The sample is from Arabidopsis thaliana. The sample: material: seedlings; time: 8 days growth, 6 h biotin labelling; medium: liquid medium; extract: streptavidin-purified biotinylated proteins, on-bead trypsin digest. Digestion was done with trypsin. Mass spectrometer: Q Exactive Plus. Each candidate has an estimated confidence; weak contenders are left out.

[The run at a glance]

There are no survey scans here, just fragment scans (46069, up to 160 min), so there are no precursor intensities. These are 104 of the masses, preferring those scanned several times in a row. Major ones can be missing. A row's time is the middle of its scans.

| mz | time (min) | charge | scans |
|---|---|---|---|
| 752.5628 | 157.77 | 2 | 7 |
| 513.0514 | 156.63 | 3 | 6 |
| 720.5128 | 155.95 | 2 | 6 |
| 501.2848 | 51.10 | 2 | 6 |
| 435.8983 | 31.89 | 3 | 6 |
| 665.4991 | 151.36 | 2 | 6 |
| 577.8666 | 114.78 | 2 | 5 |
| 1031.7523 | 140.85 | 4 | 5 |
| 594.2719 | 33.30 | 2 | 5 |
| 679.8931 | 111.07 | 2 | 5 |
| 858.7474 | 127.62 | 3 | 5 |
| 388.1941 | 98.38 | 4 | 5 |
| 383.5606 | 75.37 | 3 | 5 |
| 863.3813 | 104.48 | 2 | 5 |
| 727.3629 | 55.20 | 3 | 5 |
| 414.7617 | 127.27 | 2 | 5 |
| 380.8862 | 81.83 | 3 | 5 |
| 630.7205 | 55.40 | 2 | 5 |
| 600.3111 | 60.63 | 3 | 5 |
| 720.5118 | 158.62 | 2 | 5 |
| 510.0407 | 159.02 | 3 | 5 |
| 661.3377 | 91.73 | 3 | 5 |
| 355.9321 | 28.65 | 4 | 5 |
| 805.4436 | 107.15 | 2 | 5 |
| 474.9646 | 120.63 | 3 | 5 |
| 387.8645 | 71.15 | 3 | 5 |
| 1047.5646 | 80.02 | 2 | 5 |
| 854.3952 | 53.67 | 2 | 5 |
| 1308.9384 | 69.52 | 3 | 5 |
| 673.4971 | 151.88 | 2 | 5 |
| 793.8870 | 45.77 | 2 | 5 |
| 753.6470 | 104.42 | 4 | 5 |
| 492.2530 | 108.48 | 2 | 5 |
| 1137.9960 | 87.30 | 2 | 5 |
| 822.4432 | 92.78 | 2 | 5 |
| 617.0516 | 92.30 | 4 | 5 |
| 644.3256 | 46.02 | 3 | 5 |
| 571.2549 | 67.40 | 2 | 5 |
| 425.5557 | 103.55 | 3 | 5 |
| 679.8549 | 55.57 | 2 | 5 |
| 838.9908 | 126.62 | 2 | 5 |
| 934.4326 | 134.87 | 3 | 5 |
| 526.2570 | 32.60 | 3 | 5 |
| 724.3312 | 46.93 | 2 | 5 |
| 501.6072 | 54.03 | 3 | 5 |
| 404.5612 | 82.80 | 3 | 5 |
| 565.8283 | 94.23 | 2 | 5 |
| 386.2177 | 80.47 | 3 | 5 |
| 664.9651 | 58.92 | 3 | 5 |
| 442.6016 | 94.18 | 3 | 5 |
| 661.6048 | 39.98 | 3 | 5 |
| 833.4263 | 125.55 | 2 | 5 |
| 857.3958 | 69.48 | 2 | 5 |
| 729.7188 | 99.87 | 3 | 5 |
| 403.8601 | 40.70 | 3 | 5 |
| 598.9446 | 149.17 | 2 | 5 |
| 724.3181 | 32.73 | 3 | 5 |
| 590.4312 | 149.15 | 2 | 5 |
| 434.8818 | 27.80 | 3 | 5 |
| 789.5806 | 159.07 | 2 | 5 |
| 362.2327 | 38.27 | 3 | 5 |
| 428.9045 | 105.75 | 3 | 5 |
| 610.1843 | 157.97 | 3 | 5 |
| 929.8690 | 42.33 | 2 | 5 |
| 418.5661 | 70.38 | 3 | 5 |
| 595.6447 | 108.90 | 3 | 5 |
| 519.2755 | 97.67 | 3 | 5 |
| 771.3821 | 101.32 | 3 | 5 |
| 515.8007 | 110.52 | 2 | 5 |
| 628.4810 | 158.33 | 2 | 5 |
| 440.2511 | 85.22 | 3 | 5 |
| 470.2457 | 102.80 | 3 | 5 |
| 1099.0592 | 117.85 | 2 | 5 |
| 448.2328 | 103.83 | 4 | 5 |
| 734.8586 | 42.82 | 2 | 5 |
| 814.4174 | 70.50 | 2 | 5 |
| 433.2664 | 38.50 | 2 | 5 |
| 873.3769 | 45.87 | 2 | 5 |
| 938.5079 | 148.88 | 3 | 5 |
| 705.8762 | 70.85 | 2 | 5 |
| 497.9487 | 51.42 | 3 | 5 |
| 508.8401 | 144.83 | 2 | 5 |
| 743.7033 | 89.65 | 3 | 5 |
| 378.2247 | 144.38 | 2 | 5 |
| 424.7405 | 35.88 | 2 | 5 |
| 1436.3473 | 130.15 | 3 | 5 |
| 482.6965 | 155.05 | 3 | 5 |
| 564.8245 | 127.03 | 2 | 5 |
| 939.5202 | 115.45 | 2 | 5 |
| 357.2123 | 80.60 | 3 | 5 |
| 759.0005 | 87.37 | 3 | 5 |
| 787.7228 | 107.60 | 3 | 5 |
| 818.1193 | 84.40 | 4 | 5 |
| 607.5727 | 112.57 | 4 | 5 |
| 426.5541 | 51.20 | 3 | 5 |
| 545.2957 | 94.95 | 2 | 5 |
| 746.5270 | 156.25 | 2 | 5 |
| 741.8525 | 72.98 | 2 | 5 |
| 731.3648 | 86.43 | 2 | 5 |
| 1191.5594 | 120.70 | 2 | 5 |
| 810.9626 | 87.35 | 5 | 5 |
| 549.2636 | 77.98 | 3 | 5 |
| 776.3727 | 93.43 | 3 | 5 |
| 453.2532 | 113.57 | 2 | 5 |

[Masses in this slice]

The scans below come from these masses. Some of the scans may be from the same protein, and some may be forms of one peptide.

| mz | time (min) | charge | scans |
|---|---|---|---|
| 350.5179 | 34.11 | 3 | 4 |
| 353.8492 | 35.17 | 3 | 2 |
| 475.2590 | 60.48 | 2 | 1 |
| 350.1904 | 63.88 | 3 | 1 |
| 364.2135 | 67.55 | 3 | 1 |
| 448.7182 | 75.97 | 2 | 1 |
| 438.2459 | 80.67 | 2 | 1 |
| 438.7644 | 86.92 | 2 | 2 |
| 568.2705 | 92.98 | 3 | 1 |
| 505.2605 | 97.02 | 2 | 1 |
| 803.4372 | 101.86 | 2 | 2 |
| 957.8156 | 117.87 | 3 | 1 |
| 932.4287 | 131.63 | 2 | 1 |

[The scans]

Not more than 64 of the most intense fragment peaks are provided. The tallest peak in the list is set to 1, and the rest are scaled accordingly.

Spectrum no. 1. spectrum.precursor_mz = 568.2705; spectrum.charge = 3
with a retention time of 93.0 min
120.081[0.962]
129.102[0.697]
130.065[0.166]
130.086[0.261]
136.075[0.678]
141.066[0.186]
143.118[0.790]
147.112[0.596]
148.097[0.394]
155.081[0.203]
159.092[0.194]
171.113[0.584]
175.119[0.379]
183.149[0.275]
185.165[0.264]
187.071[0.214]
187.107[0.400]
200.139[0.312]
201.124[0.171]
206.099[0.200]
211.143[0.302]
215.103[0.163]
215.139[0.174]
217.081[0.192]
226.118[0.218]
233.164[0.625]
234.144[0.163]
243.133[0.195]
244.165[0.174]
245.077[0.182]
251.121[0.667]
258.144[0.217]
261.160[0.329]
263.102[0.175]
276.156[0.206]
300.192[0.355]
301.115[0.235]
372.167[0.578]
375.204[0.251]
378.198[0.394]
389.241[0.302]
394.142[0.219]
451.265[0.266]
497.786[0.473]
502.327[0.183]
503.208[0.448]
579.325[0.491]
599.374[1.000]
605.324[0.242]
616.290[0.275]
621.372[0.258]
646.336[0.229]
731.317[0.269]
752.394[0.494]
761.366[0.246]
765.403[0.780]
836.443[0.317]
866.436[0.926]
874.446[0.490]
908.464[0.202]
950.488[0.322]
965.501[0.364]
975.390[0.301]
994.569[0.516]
Annotated peaks: y1 (147.112), y2 (276.156), y3 (389.241), y4 (502.327), y5 (599.374), y5^2+ (300.192), b3 (372.167), b4 (503.208), b5 (616.290), b6 (731.317), b8 (975.390), y1-H2O (129.102), y1-NH3 (130.086), y2-H2O (258.144), Y immonium (136.075)
Putative IDs: {"AYHMIDEDEPLLEK": "confident"}
From: Nucleosome assembly protein 1;3 (NAP1;3, Q94K07)
Probable second peptide in the scan: ADNAWQYLR (2+), giving y1 (175.119), b2 (187.071), b3 (301.115), y3 (451.265), y4 (579.325), y5 (765.403), y6 (836.443), y7 (950.488)

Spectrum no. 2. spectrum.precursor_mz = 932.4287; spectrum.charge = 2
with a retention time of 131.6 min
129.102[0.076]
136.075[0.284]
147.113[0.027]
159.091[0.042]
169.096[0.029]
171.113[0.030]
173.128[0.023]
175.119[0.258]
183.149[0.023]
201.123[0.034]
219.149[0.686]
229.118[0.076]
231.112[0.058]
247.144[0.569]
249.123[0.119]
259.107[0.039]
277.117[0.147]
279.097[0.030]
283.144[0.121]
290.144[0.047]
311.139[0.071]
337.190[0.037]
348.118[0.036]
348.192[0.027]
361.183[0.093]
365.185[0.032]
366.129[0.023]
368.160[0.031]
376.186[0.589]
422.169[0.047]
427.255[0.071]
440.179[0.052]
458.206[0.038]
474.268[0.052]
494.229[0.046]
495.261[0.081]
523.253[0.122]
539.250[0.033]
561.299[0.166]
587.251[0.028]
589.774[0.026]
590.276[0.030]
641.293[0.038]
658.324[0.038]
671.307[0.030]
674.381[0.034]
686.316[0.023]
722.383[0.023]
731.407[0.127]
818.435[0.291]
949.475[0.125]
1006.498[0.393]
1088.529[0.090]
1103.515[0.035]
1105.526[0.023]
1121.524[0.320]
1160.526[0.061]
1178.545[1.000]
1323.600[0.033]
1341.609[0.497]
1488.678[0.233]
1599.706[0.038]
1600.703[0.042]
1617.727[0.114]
Annotated peaks: y1 (175.119), y2 (290.144), y3 (361.183), y4 (474.268), y5 (561.299), y6 (674.381), y7 (731.407), y8 (818.435), y9 (949.475), y10 (1006.498), y11 (1121.524), y12 (1178.545), y12^2+ (589.774), y13 (1341.609), y13^2+ (671.307), y14 (1488.678), y15 (1617.727), b2 (247.144), b3 (376.186), b4 (523.253), b5 (686.316), y11-H2O (1103.515), y12-H2O (1160.526), y13-H2O (1323.600), y15-H2O (1599.706), y15-NH3 (1600.703), a2 (219.149), a3 (348.192), a4 (495.261), a5 (658.324), int(GL) (171.113), int(LS-CO) (173.128), int(LS) (201.123), int(VE) (229.118), int(EF-CO) (249.123), int(EF-H2O) (259.107), int(EF) (277.117), int(FY-CO) (283.144), int(FY) (311.139), int(FYG) (368.160), int(EFY-H2O) (422.169), int(EFY) (440.179), int(VEFY) (539.250), Y immonium (136.075), y12^2+ iso1 (590.276)
Putative IDs: {"FVEFYGN(+0.98)GMSGLSLADR": "confident"}
From: Aconitate hydratase 3, mitochondrial (ACO3, Q9SIB9)

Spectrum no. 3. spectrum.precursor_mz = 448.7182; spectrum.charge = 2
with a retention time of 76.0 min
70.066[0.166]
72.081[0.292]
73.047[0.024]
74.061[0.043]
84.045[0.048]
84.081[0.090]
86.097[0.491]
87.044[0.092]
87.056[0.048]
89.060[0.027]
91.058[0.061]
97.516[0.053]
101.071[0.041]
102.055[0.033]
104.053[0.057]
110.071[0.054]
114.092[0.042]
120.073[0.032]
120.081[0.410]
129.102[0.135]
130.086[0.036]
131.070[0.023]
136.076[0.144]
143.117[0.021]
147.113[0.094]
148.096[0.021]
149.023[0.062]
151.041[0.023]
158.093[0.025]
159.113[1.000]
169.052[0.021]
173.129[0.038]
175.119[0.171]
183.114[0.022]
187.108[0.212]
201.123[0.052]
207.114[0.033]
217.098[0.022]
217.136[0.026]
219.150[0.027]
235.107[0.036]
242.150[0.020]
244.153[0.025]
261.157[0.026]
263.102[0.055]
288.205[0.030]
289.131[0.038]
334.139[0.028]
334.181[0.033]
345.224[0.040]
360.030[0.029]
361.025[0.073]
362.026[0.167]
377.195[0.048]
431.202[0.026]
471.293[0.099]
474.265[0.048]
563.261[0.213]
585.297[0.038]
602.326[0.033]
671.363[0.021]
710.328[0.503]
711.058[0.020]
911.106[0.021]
Annotated peaks: y1 (175.119), y3 (377.195), y5 (563.261), y6 (710.328), b2 (187.108), y1-NH3 (158.093), y2-NH3 (289.131), y4-NH3 (431.202), a2 (159.113), int(FD-CO) (235.107), int(FD) (263.102), int(FDA) (334.139), V immonium (72.081), M immonium (104.053), F immonium (120.081)
Putative IDs: {"SVFDAAMR": "fairly confident"}
From: Aconitate hydratase 3, mitochondrial (ACO3, Q9SIB9)

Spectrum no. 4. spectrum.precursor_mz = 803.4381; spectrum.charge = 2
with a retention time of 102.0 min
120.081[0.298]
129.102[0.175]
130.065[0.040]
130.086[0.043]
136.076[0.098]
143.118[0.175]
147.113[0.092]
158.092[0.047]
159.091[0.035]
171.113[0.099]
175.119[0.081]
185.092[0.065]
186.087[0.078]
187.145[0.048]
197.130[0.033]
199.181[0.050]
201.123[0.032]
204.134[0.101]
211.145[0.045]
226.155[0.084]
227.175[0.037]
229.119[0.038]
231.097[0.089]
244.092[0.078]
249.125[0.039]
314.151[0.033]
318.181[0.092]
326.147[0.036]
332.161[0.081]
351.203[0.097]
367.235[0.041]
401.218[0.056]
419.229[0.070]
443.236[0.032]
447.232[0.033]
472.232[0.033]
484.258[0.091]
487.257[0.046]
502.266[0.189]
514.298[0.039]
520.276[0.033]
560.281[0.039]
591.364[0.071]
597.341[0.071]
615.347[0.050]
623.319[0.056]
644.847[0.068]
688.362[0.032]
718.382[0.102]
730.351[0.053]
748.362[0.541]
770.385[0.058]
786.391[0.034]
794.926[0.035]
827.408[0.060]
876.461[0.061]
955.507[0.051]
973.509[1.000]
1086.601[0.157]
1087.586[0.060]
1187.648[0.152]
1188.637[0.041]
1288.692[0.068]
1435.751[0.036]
Annotated peaks: y1 (147.113), y2 (204.134), y3 (351.203), y8 (748.362), y9 (876.461), y10 (973.509), y10^2+ (487.257), y11 (1086.601), y12 (1187.648), y13 (1288.692), y13^2+ (644.847), y14 (1435.751), y14^2+ (718.382), b2 (171.113), b3 (318.181), b4 (419.229), b5 (520.276), y1-H2O (129.102), y1-NH3 (130.086), y8-H2O (730.351), y10-H2O (955.507), b4-H2O (401.218), b5-H2O (502.266), b6-H2O (615.347), a2 (143.118), prec-NH3^2+ (794.926), int(LP) (211.145), int(PK) (226.155), int(GGE) (244.092), int(FT) (249.125), F immonium (120.081)
Putative IDs: {"GIFTTLPKPGGGEFGK": "confident"}
From: Aconitate hydratase 3, mitochondrial (ACO3, Q9SIB9)

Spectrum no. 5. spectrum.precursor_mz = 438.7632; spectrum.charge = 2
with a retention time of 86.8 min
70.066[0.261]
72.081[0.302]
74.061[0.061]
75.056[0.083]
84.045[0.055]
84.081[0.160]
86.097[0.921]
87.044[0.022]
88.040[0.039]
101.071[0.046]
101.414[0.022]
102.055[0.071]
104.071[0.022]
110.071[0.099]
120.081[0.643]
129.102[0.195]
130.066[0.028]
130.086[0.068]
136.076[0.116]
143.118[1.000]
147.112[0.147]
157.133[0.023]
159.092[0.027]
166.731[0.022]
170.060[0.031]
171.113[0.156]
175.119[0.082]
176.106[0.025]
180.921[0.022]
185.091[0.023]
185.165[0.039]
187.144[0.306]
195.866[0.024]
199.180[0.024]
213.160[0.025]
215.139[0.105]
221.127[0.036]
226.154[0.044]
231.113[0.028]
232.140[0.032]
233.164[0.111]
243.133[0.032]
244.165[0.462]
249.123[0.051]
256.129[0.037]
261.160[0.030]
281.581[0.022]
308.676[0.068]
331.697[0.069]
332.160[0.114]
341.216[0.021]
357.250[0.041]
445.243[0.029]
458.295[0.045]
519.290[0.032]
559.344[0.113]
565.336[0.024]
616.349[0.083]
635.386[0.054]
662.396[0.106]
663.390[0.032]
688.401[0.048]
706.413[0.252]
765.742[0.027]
Relative to scan 4, this peptide measures about 729.35 Da lighter. Shared peaks include scan 4's b2 and y1. Moved by the same mass: scan 4's y10 to 244.165 (y2 here), y11 to 357.250 (y3 here), y12 to 458.295 (y4 here), y13 to 559.344 (y5 here), y14 to 706.413 (y6 here).
Annotated peaks: y1 (147.112), y2 (244.165), y3 (357.250), y4 (458.295), y5 (559.344), y6 (706.413), b2 (171.113), y1-H2O (129.102), y1-NH3 (130.086), y2-H2O (226.154), y6-H2O (688.401), a2 (143.118), int(TL-CO) (187.144), int(TL) (215.139), int(FT-CO) (221.127), int(FT-H2O) (231.113), int(IF-CO) (233.164), int(FT) (249.123), int(IF) (261.160), P immonium (70.066), T immonium (74.061), K-NH3 immonium (84.081), L/I immonium (86.097), F immonium (120.081)
Putative IDs: {"GIFTTLPK": "confident"}
From: Aconitate hydratase 3, mitochondrial (ACO3, Q9SIB9)

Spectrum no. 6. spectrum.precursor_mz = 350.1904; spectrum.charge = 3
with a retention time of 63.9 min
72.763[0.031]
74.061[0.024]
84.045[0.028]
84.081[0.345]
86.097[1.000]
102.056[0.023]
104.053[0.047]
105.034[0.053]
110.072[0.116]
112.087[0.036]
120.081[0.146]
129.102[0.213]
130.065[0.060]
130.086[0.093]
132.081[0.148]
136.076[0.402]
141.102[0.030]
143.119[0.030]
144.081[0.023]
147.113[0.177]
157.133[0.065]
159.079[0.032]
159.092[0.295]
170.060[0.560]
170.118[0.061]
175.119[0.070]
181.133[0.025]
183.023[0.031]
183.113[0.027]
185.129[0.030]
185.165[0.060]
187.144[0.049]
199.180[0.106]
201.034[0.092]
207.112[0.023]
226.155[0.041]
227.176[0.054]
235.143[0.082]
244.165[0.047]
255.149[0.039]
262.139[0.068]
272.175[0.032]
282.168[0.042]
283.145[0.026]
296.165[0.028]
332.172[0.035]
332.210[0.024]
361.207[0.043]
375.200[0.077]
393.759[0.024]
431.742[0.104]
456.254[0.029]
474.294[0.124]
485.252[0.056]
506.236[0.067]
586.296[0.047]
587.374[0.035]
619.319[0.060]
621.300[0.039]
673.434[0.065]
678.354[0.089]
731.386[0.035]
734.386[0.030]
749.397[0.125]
Annotated peaks: y1 (147.113), y1^2+ (74.061), y2 (244.165), y4^2+ (282.168), y5 (678.354), y6 (749.397), y6^2+ (375.200), y7^2+ (431.742), y1-H2O (129.102), y1-NH3 (130.086), y2-H2O (226.155), y6-H2O (731.386), a2 (272.175), int(LA-CO) (157.133), int(LA) (185.129), int(LADR) (456.254), int(ADRY) (506.236), K-NH3 immonium (84.081), L/I immonium (86.097), R-NH3 immonium (112.087), Y immonium (136.076), W immonium (159.092)
Putative IDs: {"WLADRYPK": "confident"}
From: 5'-3' exoribonuclease 4 (XRN4, Q9FQ04)

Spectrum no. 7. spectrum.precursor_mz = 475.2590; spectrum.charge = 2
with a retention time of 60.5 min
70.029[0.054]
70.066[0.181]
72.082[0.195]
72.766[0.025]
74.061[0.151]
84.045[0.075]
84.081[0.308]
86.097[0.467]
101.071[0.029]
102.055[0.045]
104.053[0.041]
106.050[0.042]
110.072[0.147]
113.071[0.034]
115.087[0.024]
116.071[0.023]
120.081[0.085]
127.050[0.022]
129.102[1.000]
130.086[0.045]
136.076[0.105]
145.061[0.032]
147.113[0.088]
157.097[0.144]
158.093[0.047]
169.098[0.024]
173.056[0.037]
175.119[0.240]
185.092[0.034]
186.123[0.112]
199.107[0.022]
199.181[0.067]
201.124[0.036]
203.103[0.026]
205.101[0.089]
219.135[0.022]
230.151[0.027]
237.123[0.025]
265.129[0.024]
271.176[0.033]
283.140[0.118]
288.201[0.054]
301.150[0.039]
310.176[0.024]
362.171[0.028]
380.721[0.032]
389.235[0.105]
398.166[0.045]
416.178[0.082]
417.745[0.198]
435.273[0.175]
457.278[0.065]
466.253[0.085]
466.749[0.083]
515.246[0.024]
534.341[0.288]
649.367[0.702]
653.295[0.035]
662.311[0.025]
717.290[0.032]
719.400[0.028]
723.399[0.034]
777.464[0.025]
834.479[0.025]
Annotated peaks: y1 (175.119), y2 (288.201), y3 (435.273), y4 (534.341), y5 (649.367), y6 (777.464), y6^2+ (389.235), y7 (834.479), y7^2+ (417.745), b2 (173.056), b3 (301.150), b4 (416.178), b5 (515.246), b6 (662.311), y1-NH3 (158.093), y2-NH3 (271.176), y6-NH3^2+ (380.721), b3-H2O (283.140), b4-H2O (398.166), a2 (145.061), prec-H2O^2+ (466.253), prec-NH3^2+ (466.749), int(GK) (186.123), int(DVF) (362.171), V immonium (72.082), K-NH3 immonium (84.081), L/I immonium (86.097), F immonium (120.081)
Putative IDs: {"N(+0.98)GKDVFLR": "confident"}
From: Aconitate hydratase 3, mitochondrial (ACO3, Q9SIB9)

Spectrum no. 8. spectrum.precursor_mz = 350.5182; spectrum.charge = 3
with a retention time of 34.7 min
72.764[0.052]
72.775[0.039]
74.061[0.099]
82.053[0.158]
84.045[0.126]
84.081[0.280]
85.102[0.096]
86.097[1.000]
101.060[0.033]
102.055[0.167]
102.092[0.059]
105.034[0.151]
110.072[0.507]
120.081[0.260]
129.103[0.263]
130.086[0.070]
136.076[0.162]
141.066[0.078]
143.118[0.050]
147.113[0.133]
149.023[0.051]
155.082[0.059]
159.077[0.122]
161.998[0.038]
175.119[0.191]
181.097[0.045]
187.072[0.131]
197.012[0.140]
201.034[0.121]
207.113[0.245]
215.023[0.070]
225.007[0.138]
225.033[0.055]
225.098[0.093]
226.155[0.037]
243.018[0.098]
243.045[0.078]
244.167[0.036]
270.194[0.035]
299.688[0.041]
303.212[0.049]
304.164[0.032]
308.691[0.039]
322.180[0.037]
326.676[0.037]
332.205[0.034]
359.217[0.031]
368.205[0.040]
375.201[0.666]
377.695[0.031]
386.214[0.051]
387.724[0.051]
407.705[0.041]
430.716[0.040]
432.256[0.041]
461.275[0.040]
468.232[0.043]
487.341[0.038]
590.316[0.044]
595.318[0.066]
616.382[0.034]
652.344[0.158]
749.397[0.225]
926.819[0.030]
Annotated peaks: y1 (175.119), y2 (304.164), y3 (432.256), y4 (595.318), y5 (652.344), y5^2+ (326.676), y6 (749.397), y6^2+ (375.201), y8^2+ (468.232), y7-H2O^2+ (430.716), a2 (143.118), E-H2O immonium (84.045), K-NH3 immonium (84.081), L/I immonium (86.097), E immonium (102.055), Y immonium (136.076)
Putative IDs: {"LGEPGYKER via the M+1 peak": "fairly confident"}
From: 5'-3' exoribonuclease 4 (XRN4, Q9FQ04)

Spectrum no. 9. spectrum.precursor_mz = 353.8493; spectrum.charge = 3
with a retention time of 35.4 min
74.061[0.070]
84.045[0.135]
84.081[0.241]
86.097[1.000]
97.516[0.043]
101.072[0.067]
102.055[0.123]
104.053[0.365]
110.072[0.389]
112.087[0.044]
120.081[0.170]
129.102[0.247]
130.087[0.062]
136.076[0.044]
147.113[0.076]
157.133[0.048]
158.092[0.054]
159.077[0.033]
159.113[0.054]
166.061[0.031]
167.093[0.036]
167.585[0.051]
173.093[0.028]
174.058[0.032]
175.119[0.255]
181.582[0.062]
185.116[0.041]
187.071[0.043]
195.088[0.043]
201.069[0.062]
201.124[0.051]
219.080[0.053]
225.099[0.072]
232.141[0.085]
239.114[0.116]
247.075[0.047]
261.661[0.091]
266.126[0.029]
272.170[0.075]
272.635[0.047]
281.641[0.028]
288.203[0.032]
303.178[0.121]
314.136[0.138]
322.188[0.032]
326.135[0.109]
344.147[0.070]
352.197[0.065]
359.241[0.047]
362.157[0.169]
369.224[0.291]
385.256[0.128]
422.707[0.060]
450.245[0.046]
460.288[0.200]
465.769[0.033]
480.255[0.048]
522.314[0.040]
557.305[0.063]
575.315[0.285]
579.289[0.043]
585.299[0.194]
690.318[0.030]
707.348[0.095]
Annotated peaks: y1 (175.119), y2 (272.170), y3 (369.224), y3^2+ (185.116), y5 (585.299), b2 (225.099), b3 (362.157), b3^2+ (181.582), b5^2+ (281.641), y1-NH3 (158.092), y3-NH3 (352.197), y4-H2O (480.255), b3-H2O (344.147), b5-H2O^2+ (272.635), int(IS) (201.124), int(SEP) (314.136), E-H2O immonium (84.045), L/I immonium (86.097), E immonium (102.055), H immonium (110.072), R-NH3 immonium (112.087)
Putative IDs: {"HSHISEPPR": "confident"}
From: 5'-3' exoribonuclease 4 (XRN4, Q9FQ04)

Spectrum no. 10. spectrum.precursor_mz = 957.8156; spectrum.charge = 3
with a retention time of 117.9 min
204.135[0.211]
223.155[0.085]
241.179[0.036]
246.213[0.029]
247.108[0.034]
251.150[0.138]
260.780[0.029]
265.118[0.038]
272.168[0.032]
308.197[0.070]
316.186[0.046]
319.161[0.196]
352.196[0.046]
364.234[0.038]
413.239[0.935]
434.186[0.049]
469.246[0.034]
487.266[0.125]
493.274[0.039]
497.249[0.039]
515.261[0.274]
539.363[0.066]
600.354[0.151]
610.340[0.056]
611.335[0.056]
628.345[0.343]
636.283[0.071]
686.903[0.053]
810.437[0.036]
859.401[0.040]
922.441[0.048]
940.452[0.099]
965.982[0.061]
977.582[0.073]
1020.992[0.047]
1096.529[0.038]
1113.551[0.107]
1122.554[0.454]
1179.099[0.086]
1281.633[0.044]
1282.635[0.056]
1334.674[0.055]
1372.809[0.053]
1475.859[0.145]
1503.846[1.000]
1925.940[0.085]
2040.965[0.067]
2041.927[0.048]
Annotated peaks: y2 (204.135), y3 (319.161), y4 (434.186), y6 (636.283), y18^2+ (965.982), y21^2+ (1122.554), y22^2+ (1179.099), b2 (265.118), b4 (515.261), b5 (628.345), y21-H2O^2+ (1113.551), b2-H2O (247.108), b4-H2O (497.249), b5-H2O (610.340), a4 (487.266), a5 (600.354), int(TIH) (352.196), int(IHL) (364.234)
Putative IDs: {"YTIHLPTDISEIRPGQDVTVTTDN(+0.98)GK": "fairly confident"}
From: Aconitate hydratase 3, mitochondrial (ACO3, Q9SIB9)

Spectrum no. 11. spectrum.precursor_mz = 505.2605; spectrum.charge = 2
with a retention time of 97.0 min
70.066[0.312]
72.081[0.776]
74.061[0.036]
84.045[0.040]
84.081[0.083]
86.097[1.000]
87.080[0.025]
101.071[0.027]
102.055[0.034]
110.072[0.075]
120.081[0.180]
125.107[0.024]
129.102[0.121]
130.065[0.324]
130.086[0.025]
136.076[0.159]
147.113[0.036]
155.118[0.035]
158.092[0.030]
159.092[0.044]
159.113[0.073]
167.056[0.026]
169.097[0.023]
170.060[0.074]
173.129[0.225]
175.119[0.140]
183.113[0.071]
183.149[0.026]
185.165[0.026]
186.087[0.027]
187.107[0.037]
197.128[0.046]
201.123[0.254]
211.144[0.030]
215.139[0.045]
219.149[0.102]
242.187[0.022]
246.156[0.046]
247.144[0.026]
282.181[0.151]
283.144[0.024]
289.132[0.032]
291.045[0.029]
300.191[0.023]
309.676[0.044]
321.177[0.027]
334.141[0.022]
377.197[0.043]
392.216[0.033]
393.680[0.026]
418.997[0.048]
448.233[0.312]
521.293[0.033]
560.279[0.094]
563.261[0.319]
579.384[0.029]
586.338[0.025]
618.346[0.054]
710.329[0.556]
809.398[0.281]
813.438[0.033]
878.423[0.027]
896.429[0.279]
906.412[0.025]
Against scan 3, the neutral mass is about 113.08 Da heavier. Shared peaks include scan 3's y1, y3, y5 and y6. Moved by the same mass: scan 3's b2 to 300.191 (b3 here).
Annotated peaks: y1 (175.119), y3 (377.197), y4 (448.233), y5 (563.261), y6 (710.329), y7 (809.398), y8 (896.429), b2 (201.123), b3 (300.191), y1-NH3 (158.092), y2-NH3 (289.132), y8-H2O (878.423), b2-H2O (183.113), b3-H2O (282.181), a2 (173.129), int(SV-CO) (159.113), int(SV-H2O) (169.097), int(SV) (187.107), int(VF-CO) (219.149), int(VF) (247.144), int(FDA) (334.141), V immonium (72.081), L/I immonium (86.097), F immonium (120.081)
Putative IDs: {"LSVFDAAMR": "confident"}
From: Aconitate hydratase 3, mitochondrial (ACO3, Q9SIB9)

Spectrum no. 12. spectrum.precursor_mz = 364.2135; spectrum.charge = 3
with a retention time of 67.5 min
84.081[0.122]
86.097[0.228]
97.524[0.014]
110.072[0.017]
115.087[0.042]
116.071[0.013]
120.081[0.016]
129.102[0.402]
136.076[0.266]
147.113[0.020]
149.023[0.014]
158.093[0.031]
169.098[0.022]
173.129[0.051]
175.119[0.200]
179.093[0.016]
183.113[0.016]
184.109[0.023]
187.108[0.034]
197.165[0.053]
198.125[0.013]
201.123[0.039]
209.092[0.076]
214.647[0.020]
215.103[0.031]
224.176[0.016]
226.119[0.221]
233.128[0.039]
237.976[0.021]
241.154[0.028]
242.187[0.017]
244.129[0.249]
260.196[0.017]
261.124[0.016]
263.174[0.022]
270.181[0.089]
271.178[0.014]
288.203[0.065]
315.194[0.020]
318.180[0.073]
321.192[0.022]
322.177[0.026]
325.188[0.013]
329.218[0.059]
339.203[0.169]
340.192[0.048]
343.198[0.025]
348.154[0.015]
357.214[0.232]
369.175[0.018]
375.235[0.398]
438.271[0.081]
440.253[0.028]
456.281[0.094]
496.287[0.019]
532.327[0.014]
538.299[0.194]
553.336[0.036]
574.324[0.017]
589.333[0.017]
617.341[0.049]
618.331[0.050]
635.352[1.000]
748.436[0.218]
Annotated peaks: y1 (175.119), y2 (288.203), y3 (375.235), y4 (538.299), y5 (635.352), y5^2+ (318.180), y6 (748.436), y8^2+ (496.287), b2 (215.103), b3 (343.198), b4 (456.281), b5 (553.336), y1-NH3 (158.093), y2-NH3 (271.178), y5-H2O (617.341), y5-NH3 (618.331), b3-H2O (325.188), b4-H2O (438.271), a2 (187.108), int(SI-CO) (173.129), int(SI-H2O) (183.113), int(SI) (201.123), int(PY-CO) (233.128), int(KL) (242.187), int(DK) (244.129), int(PY) (261.124), int(PYS) (348.154), int(DKL) (357.214), K-NH3 immonium (84.081), L/I immonium (86.097), Y immonium (136.076)
Putative IDs: {"VDKLPYSIR": "confident"}
From: Aconitate hydratase 3, mitochondrial (ACO3, Q9SIB9)

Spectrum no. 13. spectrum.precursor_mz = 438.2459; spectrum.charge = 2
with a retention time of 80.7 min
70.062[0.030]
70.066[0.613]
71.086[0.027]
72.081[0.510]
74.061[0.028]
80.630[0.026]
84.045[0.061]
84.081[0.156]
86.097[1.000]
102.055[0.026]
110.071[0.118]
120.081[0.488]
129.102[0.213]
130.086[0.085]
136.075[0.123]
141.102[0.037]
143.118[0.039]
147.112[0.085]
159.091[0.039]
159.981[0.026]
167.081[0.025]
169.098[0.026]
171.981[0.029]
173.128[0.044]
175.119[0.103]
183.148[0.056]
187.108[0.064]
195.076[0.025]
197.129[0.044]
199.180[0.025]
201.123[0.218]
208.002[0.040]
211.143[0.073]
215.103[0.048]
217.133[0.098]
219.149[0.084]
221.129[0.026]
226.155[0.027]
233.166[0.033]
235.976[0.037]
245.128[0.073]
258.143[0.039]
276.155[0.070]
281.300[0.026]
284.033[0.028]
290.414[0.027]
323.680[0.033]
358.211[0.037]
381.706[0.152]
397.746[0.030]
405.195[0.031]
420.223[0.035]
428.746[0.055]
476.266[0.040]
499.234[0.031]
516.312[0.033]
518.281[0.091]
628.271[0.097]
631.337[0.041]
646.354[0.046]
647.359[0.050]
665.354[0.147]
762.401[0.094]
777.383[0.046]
Annotated peaks: y1 (147.112), y2 (276.155), y3 (405.195), y4 (518.281), y5 (665.354), y6 (762.401), y6^2+ (381.706), b2 (211.143), b3 (358.211), y1-H2O (129.102), y1-NH3 (130.086), y2-H2O (258.143), a2 (183.148), int(PF-CO) (217.133), int(PF) (245.128), P immonium (70.066), E-H2O immonium (84.045), K-NH3 immonium (84.081), L/I immonium (86.097), E immonium (102.055), F immonium (120.081)
Putative IDs: {"LPFIEEK": "confident"}
From: 5'-3' exoribonuclease 4 (XRN4, Q9FQ04)

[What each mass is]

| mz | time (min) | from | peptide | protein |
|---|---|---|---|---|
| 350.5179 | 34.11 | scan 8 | LGEPGYKER via the M+1 peak | XRN4 |
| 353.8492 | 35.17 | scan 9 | HSHISEPPR | XRN4 |
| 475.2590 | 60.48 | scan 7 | N(+0.98)GKDVFLR | ACO3 |
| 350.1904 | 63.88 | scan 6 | WLADRYPK | XRN4 |
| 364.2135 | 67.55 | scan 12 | VDKLPYSIR | ACO3 |
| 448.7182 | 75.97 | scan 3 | SVFDAAMR | ACO3 |
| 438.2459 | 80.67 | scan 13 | LPFIEEK | XRN4 |
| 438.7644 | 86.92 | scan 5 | GIFTTLPK | ACO3 |
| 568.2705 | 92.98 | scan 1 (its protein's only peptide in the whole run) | AYHMIDEDEPLLEK | NAP1;3 (rests on one peptide) |
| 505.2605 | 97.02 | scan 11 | LSVFDAAMR | ACO3 |
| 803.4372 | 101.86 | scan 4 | GIFTTLPKPGGGEFGK | ACO3 |
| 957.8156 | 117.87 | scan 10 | YTIHLPTDISEIRPGQDVTVTTDN(+0.98)GK | ACO3 |
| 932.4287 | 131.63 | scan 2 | FVEFYGN(+0.98)GMSGLSLADR | ACO3 |

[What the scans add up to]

- Scans 2, 3, 4, 5, 7, 10, 11 and 12: 8 peptides of Aconitate hydratase 3, mitochondrial (ACO3, Q9SIB9). These scans cover residues 101-116, 128-136, 373-389, 676-683, 847-855 and 932-957 of its 990 residues.
- Scans 6, 8, 9 and 13: 4 peptides of 5'-3' exoribonuclease 4 (XRN4, Q9FQ04). These scans cover residues 9-16, 439-447, 579-585 and 695-703 of its 947 residues.